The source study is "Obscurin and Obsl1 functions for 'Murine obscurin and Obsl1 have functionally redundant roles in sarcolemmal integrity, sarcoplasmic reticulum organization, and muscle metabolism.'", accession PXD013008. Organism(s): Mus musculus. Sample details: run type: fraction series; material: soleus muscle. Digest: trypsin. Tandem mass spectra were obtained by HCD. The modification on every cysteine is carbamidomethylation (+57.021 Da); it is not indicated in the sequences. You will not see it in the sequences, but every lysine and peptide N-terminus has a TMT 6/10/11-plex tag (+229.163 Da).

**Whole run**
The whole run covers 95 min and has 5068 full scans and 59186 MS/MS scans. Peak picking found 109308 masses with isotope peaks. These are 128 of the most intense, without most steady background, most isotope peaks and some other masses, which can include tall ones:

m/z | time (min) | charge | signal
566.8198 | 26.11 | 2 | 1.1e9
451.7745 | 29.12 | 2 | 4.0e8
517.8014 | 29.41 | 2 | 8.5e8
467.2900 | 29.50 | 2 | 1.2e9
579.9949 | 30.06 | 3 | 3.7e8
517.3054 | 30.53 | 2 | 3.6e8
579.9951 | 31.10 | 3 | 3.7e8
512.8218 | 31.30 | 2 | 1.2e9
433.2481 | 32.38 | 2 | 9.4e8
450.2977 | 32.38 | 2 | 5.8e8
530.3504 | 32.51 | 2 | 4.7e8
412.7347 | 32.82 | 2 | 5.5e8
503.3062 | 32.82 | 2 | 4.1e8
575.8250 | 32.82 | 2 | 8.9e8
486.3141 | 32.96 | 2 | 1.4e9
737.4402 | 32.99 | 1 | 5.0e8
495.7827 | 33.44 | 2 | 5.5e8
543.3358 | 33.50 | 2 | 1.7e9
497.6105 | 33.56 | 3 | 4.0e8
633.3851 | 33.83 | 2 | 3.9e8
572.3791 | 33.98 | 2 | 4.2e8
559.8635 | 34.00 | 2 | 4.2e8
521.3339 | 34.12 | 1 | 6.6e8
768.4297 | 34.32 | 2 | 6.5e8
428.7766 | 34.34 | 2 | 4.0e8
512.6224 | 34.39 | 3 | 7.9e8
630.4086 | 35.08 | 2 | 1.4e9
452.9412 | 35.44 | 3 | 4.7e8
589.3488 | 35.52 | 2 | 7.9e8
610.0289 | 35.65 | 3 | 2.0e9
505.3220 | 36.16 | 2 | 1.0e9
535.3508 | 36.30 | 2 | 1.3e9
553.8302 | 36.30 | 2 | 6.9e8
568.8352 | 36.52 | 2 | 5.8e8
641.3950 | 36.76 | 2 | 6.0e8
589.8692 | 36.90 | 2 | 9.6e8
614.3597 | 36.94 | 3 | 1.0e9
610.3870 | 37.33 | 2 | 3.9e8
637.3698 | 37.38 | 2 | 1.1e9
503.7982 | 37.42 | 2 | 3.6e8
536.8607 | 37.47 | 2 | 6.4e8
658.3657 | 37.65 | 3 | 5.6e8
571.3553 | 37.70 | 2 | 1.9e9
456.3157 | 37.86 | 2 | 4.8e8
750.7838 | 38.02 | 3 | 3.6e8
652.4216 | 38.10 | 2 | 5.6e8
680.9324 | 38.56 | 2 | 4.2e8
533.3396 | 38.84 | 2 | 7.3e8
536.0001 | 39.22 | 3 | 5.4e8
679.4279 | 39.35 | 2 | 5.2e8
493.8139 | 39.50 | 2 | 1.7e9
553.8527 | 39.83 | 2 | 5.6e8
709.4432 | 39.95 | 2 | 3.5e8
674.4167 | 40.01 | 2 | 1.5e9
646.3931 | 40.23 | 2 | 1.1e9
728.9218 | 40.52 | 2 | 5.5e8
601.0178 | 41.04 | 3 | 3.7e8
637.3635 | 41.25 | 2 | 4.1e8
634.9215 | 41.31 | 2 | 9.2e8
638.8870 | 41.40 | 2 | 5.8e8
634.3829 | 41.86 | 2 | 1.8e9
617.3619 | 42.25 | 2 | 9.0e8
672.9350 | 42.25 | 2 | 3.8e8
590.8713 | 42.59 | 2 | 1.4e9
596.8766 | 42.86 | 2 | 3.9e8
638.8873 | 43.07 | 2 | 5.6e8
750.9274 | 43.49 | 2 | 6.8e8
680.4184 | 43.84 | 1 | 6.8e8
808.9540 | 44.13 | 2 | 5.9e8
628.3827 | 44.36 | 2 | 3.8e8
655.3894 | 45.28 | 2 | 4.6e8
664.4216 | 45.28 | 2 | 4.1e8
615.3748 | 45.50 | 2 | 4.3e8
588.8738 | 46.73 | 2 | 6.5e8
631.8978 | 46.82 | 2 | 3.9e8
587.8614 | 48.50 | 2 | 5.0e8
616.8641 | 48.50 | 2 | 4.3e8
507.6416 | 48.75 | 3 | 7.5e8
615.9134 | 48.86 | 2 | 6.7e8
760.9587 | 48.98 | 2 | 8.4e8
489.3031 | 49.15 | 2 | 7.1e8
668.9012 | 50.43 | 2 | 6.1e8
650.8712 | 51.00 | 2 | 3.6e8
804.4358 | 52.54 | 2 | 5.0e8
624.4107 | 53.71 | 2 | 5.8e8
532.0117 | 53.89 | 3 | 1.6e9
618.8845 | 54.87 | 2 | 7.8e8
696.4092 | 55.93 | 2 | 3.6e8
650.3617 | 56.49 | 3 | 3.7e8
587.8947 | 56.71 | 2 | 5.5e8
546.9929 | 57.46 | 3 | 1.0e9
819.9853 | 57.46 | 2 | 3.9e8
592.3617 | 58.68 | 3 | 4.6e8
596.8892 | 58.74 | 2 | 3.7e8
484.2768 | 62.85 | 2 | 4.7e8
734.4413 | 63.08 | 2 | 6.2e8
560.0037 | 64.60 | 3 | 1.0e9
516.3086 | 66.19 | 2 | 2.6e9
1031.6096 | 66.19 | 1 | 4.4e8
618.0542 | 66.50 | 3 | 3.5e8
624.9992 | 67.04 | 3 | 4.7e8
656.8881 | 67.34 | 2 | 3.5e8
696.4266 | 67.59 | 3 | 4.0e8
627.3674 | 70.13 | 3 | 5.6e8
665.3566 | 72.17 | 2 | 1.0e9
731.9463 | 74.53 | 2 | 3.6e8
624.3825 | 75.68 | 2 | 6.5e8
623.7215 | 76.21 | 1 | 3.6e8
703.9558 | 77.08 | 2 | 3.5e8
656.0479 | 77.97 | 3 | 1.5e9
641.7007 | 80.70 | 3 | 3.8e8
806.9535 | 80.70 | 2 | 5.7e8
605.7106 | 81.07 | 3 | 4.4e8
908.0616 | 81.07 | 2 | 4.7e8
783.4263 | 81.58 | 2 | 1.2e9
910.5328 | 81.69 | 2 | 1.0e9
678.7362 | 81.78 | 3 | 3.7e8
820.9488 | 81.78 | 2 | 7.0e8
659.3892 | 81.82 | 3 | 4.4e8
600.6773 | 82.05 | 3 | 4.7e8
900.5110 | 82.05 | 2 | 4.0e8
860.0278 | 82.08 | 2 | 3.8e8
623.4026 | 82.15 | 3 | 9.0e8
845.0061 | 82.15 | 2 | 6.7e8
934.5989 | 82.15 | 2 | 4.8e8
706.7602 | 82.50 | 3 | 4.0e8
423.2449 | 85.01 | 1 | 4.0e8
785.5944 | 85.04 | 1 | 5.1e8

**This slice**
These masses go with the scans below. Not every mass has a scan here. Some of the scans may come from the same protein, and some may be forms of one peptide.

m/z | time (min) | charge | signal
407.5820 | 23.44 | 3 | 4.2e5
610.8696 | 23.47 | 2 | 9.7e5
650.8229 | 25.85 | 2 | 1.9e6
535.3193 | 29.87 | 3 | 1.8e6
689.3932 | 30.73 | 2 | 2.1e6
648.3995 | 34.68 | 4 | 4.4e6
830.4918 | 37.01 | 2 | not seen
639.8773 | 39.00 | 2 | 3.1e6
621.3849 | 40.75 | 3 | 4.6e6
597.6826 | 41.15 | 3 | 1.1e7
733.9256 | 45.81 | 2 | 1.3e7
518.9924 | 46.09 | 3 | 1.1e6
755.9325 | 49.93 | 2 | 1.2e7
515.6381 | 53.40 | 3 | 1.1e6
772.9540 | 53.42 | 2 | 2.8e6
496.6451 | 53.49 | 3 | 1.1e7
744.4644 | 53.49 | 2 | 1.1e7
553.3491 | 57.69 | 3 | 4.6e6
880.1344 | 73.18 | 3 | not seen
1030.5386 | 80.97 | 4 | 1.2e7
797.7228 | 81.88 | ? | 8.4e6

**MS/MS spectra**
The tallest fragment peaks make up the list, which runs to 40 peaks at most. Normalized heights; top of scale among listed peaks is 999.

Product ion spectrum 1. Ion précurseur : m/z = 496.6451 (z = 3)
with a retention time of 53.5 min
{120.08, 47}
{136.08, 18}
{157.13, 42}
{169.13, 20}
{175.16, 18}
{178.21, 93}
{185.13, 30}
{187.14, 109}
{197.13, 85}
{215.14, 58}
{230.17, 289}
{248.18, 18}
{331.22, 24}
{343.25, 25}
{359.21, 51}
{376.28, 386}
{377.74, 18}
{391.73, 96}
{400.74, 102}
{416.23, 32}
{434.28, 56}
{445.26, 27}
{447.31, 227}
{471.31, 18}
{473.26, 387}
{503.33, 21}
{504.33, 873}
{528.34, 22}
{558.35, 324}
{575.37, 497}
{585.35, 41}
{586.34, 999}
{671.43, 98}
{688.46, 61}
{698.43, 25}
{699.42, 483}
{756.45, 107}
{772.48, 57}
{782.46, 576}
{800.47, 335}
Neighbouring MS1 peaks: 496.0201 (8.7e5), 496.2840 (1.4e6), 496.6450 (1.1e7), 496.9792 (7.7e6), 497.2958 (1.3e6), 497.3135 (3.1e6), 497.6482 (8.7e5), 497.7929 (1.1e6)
Ranked matches:
#1 EGGLLTLAGAK	confident
Source protein: Dihydropteridine reductase (Qdpr, Q8BVI4)
Fragment assignments:
586.34 → b4
504.33 → y3
782.46 → b6-H2O
575.37 → y4
699.42 → b5
473.26 → b3
376.28 → y1
800.47 → b6
558.35 → y4-NH3
230.17 → intact tag
447.31 → y2
187.14 → int(LT-CO)
671.43 → y5-NH3
197.13 → int(LT-H2O)
688.46 → y5
215.14 → int(LT)
772.48 → y6-NH3
359.21 → b1
157.13 → int(LA-CO)
416.23 → b2
185.13 → int(LA)
445.26 → a3
331.22 → a1
528.34 → y9-NH3++

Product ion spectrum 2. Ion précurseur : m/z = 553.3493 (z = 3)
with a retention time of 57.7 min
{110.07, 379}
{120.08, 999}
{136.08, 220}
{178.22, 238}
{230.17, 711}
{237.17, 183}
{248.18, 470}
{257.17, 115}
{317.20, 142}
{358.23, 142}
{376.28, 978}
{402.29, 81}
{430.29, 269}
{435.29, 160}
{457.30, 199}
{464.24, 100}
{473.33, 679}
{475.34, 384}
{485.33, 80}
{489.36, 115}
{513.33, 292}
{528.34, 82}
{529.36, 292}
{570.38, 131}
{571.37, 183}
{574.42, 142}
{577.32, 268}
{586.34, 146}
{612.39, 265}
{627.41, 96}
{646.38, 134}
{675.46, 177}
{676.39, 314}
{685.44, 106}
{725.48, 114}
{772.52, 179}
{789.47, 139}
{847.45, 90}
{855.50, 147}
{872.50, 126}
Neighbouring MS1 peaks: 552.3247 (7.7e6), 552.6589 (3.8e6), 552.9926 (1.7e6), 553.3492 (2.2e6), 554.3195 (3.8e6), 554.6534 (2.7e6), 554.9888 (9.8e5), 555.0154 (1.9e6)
Ranked matches:
#1 M[Oxidation]SLVLPPTVVK	confident
Source protein: Murinoglobulin-1 (Mug1, P28665) (or a close relative)
Fragment assignments:
376.28 → y1
230.17 → intact tag
475.34 → y2
676.39 → b4
577.32 → b3
612.39 → b4-CH4SO
772.52 → y5
675.46 → y4
435.29 → y6++
574.42 → y3
789.47 → b5
725.48 → b5-CH4SO
464.24 → b2

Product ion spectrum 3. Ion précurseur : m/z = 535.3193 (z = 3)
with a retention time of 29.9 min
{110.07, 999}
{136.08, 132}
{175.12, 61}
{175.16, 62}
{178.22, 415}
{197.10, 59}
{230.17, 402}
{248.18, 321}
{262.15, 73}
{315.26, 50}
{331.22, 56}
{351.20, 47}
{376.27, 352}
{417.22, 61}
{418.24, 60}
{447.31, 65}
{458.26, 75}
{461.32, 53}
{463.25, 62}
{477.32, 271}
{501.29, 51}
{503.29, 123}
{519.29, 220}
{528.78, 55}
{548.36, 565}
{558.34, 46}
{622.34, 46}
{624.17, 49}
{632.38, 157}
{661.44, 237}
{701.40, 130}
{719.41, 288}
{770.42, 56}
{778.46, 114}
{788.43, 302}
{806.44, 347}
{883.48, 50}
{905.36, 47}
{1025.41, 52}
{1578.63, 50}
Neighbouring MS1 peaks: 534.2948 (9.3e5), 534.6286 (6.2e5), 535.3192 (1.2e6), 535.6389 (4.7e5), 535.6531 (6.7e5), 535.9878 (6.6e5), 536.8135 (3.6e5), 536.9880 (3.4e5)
Ranked matches:
#1 TSTISSHLATK	confident
Source protein: Dihydropteridine reductase (Qdpr, Q8BVI4)
Fragment assignments:
110.07 → immonium H
548.36 → y3
230.17 → intact tag
376.27 → y1
806.44 → b6
788.43 → b6-H2O
719.41 → b5
477.32 → y2
661.44 → y4
519.29 → b3
632.38 → b4
701.40 → b5-H2O
463.25 → b7-H2O++
418.24 → b2
331.22 → b1
501.29 → b3-H2O

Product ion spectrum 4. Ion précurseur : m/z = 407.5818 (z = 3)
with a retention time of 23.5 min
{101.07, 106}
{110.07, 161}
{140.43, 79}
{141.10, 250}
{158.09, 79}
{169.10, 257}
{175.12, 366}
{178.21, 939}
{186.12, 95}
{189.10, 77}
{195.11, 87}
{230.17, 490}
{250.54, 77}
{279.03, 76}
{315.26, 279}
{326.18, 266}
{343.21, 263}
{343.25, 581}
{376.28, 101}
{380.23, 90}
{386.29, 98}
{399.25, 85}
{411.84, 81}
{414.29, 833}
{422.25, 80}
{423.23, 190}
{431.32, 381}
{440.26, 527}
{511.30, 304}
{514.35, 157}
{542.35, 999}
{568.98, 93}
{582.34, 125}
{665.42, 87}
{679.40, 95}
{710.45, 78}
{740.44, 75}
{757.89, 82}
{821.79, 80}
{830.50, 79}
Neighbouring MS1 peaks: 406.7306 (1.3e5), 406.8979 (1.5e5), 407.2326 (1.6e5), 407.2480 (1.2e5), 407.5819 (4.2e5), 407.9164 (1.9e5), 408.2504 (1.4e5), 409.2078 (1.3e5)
Ranked matches:
#1 IAQPAAPPAR	confident
Source protein: Synaptopodin-2 (Synpo2, Q91YE8)
Fragment assignments:
542.35 → b3
414.29 → b2
343.25 → b1
440.26 → y4
230.17 → intact tag
175.12 → y1
511.30 → y5
315.26 → a1
326.18 → y3-NH3
343.21 → y3
169.10 → int(PA)
141.10 → int(PA-CO)
423.23 → y4-NH3
514.35 → a3
582.34 → y6
101.07 → immonium Q
386.29 → a2
679.40 → y7
195.11 → int(PP)
422.25 → y4-H2O
158.09 → y1-NH3
710.45 → b5

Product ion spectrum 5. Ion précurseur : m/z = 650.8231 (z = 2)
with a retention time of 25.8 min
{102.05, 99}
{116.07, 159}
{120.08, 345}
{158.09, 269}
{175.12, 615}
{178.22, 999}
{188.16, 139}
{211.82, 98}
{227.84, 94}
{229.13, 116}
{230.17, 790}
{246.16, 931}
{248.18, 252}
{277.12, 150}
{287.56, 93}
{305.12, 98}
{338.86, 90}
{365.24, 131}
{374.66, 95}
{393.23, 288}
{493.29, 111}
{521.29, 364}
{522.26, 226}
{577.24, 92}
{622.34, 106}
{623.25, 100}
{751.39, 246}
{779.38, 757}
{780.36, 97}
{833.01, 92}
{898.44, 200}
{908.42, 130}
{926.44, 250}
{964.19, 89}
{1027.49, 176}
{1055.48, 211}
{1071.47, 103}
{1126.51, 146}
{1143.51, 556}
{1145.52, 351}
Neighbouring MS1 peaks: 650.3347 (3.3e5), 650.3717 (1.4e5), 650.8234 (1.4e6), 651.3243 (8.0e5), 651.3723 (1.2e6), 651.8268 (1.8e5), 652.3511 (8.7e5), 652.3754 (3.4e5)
Ranked matches:
#1 YQEEFEAR	confident
Source protein: Heat shock protein beta-3 (Hspb3, Q9QZ57)
Fragment assignments:
246.16 → y2
230.17 → intact tag
779.38 → b4
175.12 → y1
521.29 → b2
120.08 → immonium F
393.23 → b1
158.09 → y1-NH3
926.44 → b5
751.39 → a4
522.26 → y4
1055.48 → b6
1027.49 → a6
277.12 → int(EF)
1126.51 → b7
365.24 → a1
908.42 → y7
229.13 → y2-NH3
493.29 → a2
622.34 → a3
102.05 → immonium E
780.36 → y6

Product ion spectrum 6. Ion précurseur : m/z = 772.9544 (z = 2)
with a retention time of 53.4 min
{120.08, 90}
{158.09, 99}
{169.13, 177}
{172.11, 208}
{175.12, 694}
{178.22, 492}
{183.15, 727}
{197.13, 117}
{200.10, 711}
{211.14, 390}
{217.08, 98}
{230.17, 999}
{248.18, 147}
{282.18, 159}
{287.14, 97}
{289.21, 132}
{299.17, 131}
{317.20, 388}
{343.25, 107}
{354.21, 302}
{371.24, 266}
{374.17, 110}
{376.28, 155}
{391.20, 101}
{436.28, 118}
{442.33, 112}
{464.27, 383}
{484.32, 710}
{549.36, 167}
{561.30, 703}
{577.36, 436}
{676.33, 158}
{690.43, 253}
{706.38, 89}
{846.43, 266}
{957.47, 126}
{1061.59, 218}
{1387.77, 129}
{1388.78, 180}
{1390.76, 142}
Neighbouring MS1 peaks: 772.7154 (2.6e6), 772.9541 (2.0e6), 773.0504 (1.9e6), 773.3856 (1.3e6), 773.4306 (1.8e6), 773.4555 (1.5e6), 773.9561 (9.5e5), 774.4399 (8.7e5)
Ranked matches:
#1 SFIIQQDIPVR	confident
Source protein: Murinoglobulin-1 (Mug1, P28665)
Fragment assignments:
230.17 → intact tag
484.32 → y4
175.12 → y1
577.36 → b3
317.20 → b1
464.27 → b2
354.21 → y3-NH3
371.24 → y3
690.43 → b4
1061.59 → b7
549.36 → a3
289.21 → a1
436.28 → a2
158.09 → y1-NH3
120.08 → immonium F

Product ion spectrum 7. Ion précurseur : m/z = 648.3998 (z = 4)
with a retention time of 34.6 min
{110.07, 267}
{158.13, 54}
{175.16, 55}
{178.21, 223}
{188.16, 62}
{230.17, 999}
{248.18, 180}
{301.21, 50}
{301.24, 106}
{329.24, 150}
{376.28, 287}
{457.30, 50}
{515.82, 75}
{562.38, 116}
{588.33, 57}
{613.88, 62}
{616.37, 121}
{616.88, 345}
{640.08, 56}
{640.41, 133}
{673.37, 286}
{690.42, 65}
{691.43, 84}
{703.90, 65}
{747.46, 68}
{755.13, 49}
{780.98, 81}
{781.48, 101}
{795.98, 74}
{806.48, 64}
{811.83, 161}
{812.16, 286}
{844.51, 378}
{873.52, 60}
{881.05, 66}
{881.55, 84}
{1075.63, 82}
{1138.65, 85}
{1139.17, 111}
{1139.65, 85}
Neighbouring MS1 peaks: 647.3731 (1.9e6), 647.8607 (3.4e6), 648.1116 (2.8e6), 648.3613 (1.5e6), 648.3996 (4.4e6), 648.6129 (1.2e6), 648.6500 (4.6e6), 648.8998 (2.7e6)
Ranked matches:
#1 VQTDKPVYKPGQSVK	confident
Source protein: Murinoglobulin-1 (Mug1, P28665) (or a close relative)
Fragment assignments:
230.17 → intact tag
844.51 → y6
376.28 → y1
673.37 → b4
329.24 → b1
562.38 → y3
301.24 → a1
780.98 → y10++
515.82 → b5++
747.46 → y5
613.88 → b7++
640.08 → y11+++
457.30 → b2

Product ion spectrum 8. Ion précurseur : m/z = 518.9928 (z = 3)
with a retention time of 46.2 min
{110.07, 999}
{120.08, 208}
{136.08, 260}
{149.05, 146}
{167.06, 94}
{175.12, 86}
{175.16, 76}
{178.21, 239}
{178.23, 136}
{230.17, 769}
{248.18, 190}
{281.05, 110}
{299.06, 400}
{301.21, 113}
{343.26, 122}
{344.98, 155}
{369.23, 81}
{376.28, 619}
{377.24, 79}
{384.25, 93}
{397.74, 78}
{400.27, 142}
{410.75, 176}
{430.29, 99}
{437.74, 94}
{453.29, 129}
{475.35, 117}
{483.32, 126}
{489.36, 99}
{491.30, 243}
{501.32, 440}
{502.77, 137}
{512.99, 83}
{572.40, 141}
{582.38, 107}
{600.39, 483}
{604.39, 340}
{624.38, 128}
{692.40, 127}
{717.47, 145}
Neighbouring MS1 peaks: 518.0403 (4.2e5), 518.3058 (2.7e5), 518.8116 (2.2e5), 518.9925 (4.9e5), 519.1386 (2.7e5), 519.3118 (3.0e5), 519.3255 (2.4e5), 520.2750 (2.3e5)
Ranked matches:
#1 AVTVHTLLDK	confident
Source protein: Caveolae-associated protein 2 (Cavin2, Q63918)
Fragment assignments:
110.07 → immonium H
230.17 → intact tag
376.28 → y1
600.39 → b4
501.32 → b3
604.39 → y3
491.30 → y2
410.75 → b6-H2O++
717.47 → y4
400.27 → b2
572.40 → a4
483.32 → b3-H2O
301.21 → b1
582.38 → b4-H2O
512.99 → parent-H2O+++
369.23 → b5++

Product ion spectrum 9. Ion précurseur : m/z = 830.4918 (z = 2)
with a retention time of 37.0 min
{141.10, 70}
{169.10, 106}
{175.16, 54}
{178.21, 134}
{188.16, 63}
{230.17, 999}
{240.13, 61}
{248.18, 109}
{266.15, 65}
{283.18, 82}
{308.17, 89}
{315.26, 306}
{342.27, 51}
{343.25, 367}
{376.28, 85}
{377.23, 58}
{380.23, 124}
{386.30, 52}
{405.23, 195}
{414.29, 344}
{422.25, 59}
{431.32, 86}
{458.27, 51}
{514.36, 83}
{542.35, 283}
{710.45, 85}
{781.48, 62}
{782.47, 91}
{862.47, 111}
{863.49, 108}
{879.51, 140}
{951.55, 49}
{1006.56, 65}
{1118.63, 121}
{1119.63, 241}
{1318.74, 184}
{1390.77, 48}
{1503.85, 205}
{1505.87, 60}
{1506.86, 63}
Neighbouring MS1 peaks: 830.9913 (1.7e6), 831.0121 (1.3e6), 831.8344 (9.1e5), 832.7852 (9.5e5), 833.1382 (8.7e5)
Compared with scan 4, the neutral mass is about 439.25 Da heavier. Shared peaks include that scan's b1, b2, b3 and b5. Moved by the same mass: scan 4's y4 to 879.51 (y9 here), y7 to 1118.63 (y12 here).
Ranked matches:
#1 IAQPAAPPARPASAL	leaning
Source protein: Synaptopodin-2 (Synpo2, Q91YE8), if the peptide is right
Fragment assignments:
230.17 → intact tag
343.25 → b1
414.29 → b2
315.26 → a1
542.35 → b3
879.51 → y9
1118.63 → y12
862.47 → y9-NH3
710.45 → b5
514.36 → a3
266.15 → int(APP)
781.48 → b6
240.13 → int(PAA)
422.25 → int(PPAR)
386.30 → a2
458.27 → y5

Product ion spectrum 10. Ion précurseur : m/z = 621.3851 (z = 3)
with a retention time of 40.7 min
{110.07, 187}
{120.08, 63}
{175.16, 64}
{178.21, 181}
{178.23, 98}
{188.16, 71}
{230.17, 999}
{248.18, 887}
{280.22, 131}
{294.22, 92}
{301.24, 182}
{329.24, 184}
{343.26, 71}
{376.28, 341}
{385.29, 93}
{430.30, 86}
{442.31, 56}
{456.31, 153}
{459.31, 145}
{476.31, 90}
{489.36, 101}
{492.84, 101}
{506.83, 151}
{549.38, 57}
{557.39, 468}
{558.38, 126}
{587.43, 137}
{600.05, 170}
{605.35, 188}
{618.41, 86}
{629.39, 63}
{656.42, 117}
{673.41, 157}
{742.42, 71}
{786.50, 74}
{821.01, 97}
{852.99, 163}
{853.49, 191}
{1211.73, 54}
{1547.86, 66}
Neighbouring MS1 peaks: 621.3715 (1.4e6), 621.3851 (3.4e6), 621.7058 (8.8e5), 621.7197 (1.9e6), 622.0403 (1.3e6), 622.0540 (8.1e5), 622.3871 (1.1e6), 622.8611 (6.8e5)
Ranked matches:
#1 KPLNTLDVM[Oxidation]K	fairly confident
Source protein: Synaptopodin-2 (Synpo2, Q91YE8)
Fragment assignments:
230.17 → intact tag
376.28 → y1
605.35 → y3-NH3
600.05 → parent-CH4SO+++
673.41 → y4-CH4SO
456.31 → b4++
506.83 → b5++
459.31 → y2-CH4SO
587.43 → b1
558.38 → y3-CH4SO
294.22 → b1++
1211.73 → y9-CH4SO

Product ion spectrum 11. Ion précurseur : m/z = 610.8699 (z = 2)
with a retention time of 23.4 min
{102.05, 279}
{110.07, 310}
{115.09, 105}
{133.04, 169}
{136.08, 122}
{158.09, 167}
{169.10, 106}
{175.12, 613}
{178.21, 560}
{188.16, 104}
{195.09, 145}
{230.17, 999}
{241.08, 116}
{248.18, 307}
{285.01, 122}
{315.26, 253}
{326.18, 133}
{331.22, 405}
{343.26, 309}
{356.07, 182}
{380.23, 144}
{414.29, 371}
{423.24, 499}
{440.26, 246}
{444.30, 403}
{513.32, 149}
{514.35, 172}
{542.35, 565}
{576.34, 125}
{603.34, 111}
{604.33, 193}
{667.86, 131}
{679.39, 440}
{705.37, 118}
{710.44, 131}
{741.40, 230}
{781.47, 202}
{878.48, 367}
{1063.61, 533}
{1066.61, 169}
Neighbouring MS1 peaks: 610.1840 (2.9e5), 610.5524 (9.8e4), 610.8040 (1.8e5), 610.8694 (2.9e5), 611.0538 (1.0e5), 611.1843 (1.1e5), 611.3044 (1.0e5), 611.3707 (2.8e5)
Same neutral mass as scan 4, in a different charge state and at about the same time. The peaks in common include that scan's b1, b2, b3, b5, y1, y4 and y7.
Ranked matches:
#1 IAQPAAPPAR	confident
Source protein: Synaptopodin-2 (Synpo2, Q91YE8)
Fragment assignments:
230.17 → intact tag
175.12 → y1
542.35 → b3
423.24 → y4-NH3
679.39 → y7
414.29 → b2
878.48 → y9
343.26 → b1
315.26 → a1
440.26 → y4
781.47 → b6
158.09 → y1-NH3
326.18 → y3-NH3
710.44 → b5
169.10 → int(PA)

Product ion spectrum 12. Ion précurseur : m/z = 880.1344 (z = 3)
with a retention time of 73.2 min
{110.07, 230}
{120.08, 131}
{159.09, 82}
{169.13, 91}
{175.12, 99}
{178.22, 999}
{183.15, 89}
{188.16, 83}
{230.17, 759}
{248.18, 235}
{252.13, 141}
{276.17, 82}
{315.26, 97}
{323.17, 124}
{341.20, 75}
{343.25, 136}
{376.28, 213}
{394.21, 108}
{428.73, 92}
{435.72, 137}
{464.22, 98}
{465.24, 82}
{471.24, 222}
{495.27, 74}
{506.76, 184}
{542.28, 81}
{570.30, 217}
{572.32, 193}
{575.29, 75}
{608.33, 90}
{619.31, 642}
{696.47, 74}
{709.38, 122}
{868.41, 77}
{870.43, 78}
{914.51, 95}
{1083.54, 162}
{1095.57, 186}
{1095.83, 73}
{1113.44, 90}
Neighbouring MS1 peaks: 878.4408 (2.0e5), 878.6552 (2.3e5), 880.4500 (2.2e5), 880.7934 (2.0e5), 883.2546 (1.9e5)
Ranked matches:
#1 NSGMPPGAAAIAVLPVTLDTPM[Oxidation]NR	tentative
Source protein: Dihydropteridine reductase (Qdpr, Q8BVI4), if the peptide is right
Fragment assignments:
230.17 → intact tag
619.31 → b4
471.24 → b3-NH3
570.30 → y5-CH4SO
1095.57 → y22-H2O++
1083.54 → b10
252.13 → int(PPG)
323.17 → int(PPGA)
394.21 → int(PPGAA)
175.12 → y1
465.24 → int(PPGAAA)
870.43 → b7

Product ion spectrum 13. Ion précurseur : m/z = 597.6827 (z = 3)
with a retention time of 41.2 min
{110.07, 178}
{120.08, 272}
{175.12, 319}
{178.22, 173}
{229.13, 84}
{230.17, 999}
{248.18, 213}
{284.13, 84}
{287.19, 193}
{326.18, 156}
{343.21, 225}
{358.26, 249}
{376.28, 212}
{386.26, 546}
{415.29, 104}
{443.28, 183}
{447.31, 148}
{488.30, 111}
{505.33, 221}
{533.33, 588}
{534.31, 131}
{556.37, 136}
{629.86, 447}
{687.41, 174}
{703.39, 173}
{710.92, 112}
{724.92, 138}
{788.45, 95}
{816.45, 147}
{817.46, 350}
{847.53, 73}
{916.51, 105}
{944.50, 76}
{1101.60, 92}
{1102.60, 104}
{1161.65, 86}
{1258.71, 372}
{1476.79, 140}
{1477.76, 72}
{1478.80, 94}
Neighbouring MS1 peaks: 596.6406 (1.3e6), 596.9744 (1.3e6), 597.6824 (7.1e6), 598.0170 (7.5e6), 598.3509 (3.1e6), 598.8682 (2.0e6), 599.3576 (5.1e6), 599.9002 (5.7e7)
Ranked matches:
#1 GVFPGEQFKPAR	confident
Source protein: 1-acyl-sn-glycerol-3-phosphate acyltransferase gamma (Agpat3, Q9D517)
Fragment assignments:
230.17 → intact tag
533.33 → b3
386.26 → b2
629.86 → y9++
1258.71 → y9
175.12 → y1
120.08 → immonium F
358.26 → a2
343.21 → y3
505.33 → a3
287.19 → b1
687.41 → b5
703.39 → y10++
326.18 → y3-NH3
816.45 → b6
724.92 → b9++
488.30 → y6++
916.51 → a7
788.45 → a6
1161.65 → y8
229.13 → y2-NH3
284.13 → int(PGE)
944.50 → b7
847.53 → y5

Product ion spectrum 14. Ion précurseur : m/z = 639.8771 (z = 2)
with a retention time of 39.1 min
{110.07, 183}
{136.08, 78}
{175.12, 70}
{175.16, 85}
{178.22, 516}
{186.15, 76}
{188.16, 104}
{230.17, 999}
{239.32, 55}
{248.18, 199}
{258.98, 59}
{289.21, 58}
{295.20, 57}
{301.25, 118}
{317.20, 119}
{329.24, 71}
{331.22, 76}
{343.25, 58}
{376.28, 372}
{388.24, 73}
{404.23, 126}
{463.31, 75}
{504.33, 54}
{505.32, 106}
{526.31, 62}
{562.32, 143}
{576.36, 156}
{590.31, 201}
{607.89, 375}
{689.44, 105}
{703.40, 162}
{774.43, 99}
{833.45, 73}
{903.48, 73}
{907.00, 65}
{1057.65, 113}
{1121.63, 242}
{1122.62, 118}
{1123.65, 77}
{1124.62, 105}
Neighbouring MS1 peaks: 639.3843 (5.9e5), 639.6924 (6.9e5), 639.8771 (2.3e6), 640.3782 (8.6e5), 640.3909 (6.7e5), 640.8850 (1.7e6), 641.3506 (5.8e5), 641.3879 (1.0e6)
Ranked matches:
#1 SSWLAEK	confident
Source protein: Murinoglobulin-1 (Mug1, P28665)
Fragment assignments:
230.17 → intact tag
376.28 → y1
590.31 → b3
703.40 → b4
576.36 → y3
562.32 → a3
404.23 → b2
317.20 → b1
505.32 → y2
689.44 → y4
774.43 → b5
903.48 → b6
289.21 → a1

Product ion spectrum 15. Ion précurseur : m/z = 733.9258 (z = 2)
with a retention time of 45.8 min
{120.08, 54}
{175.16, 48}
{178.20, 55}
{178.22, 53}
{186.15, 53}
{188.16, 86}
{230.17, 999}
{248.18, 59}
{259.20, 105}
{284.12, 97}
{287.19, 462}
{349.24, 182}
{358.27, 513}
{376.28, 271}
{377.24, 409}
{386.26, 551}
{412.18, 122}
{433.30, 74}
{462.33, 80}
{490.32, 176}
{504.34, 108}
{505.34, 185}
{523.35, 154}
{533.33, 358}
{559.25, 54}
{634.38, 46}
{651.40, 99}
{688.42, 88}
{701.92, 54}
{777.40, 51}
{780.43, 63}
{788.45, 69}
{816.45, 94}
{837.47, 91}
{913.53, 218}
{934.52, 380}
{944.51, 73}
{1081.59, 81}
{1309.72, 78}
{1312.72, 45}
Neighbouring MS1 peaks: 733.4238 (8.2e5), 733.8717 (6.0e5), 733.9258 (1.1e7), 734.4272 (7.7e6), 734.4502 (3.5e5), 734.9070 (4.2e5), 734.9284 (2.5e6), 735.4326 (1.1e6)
Relative to scan 13, this peptide measures about 324.19 Da lighter. The peaks in common include scan 13's b1, b2, b3, b6 and b7. Moved by the same mass: that scan's y5 to 523.35 (y2 here), y8 to 837.47 (y5 here), y9 to 934.52 (y6 here).
Ranked matches:
#1 GVFPGEQFK	confident
Source protein: 1-acyl-sn-glycerol-3-phosphate acyltransferase gamma (Agpat3, Q9D517)
Fragment assignments:
230.17 → intact tag
386.26 → b2
358.27 → a2
287.19 → b1
934.52 → y6
533.33 → b3
376.28 → y1
505.34 → a3
523.35 → y2
412.18 → int(PGEQ)
259.20 → a1
651.40 → y3
284.12 → int(PGE)
816.45 → b6
837.47 → y5
1081.59 → y7
944.51 → b7
788.45 → a6
120.08 → immonium F
634.38 → y3-NH3

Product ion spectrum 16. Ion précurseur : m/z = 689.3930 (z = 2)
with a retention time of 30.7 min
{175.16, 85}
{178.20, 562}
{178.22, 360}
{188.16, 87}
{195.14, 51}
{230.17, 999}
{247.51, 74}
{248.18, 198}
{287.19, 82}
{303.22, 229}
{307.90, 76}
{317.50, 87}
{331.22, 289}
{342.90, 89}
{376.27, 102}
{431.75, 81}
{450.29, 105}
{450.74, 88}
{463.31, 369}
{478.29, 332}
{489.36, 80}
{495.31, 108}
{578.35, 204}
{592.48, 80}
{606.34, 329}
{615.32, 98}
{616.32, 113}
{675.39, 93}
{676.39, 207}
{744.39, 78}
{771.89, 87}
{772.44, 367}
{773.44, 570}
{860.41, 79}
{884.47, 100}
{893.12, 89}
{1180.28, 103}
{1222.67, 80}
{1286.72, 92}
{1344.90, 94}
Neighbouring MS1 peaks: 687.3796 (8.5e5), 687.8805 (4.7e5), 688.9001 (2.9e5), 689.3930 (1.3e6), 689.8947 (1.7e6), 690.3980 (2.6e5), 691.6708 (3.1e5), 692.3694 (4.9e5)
Ranked matches:
#1 TFQPPDSK	confident
Source protein: Synaptopodin-2 (Synpo2, Q91YE8)
Fragment assignments:
230.17 → intact tag
463.31 → y2
772.44 → y5
478.29 → b2
606.34 → b3
331.22 → b1
303.22 → a1
578.35 → a3
450.29 → a2
376.27 → y1
675.39 → y4

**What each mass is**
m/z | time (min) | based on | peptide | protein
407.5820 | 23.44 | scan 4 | IAQPAAPPAR | Synpo2
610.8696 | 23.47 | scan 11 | IAQPAAPPAR | Synpo2
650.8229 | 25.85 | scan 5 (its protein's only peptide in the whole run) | YQEEFEAR | Hspb3 (rests on one peptide)
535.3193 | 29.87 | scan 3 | TSTISSHLATK | Qdpr
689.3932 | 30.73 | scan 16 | TFQPPDSK | Synpo2
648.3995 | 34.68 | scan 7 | VQTDKPVYKPGQSVK | Mug1 (or a close relative)
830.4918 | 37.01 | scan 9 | IAQPAAPPARPASAL (uncertain) | Synpo2, if the peptide is right
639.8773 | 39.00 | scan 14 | SSWLAEK | Mug1
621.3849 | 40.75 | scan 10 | KPLNTLDVM[Oxidation]K | Synpo2
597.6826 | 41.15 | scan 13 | GVFPGEQFKPAR | Agpat3
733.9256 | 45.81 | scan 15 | GVFPGEQFK | Agpat3
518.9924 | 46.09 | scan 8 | AVTVHTLLDK | Cavin2
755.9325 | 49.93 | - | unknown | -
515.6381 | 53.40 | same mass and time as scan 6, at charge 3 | SFIIQQDIPVR | Mug1
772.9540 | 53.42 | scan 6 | SFIIQQDIPVR | Mug1
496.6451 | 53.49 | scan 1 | EGGLLTLAGAK | Qdpr
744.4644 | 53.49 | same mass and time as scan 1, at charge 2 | EGGLLTLAGAK | Qdpr
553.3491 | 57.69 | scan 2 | M[Oxidation]SLVLPPTVVK | Mug1 (or a close relative)
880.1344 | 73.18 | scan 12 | NSGMPPGAAAIAVLPVTLDTPM[Oxidation]NR (uncertain) | Qdpr, if the peptide is right
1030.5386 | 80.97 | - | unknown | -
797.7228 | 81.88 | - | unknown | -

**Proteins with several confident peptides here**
- Scans 1 and 3: 2 peptides of Dihydropteridine reductase (Qdpr, Q8BVI4). These scans cover residues 111-121 and 125-135 of its 241 residues. Scan 12 may belong here too.
- Scans 2, 6, 7 and 14: 4 peptides of Murinoglobulin-1 (Mug1, P28665). These scans cover residues 131-145, 638-644, 933-943 and 1432-1442 of its 1476 residues. 2 of the peptides could also come from a close relative.
- Scans 4, 10, 11 and 16: 3 peptides of Synaptopodin-2 (Synpo2, Q91YE8). These scans cover residues 801-810, 950-959 and 971-978 of its 1087 residues. Scan 9 may belong here too.
- Scans 13 and 15: 2 peptides of 1-acyl-sn-glycerol-3-phosphate acyltransferase gamma (Agpat3, Q9D517). These scans cover residues 292-303 of its 376 residues.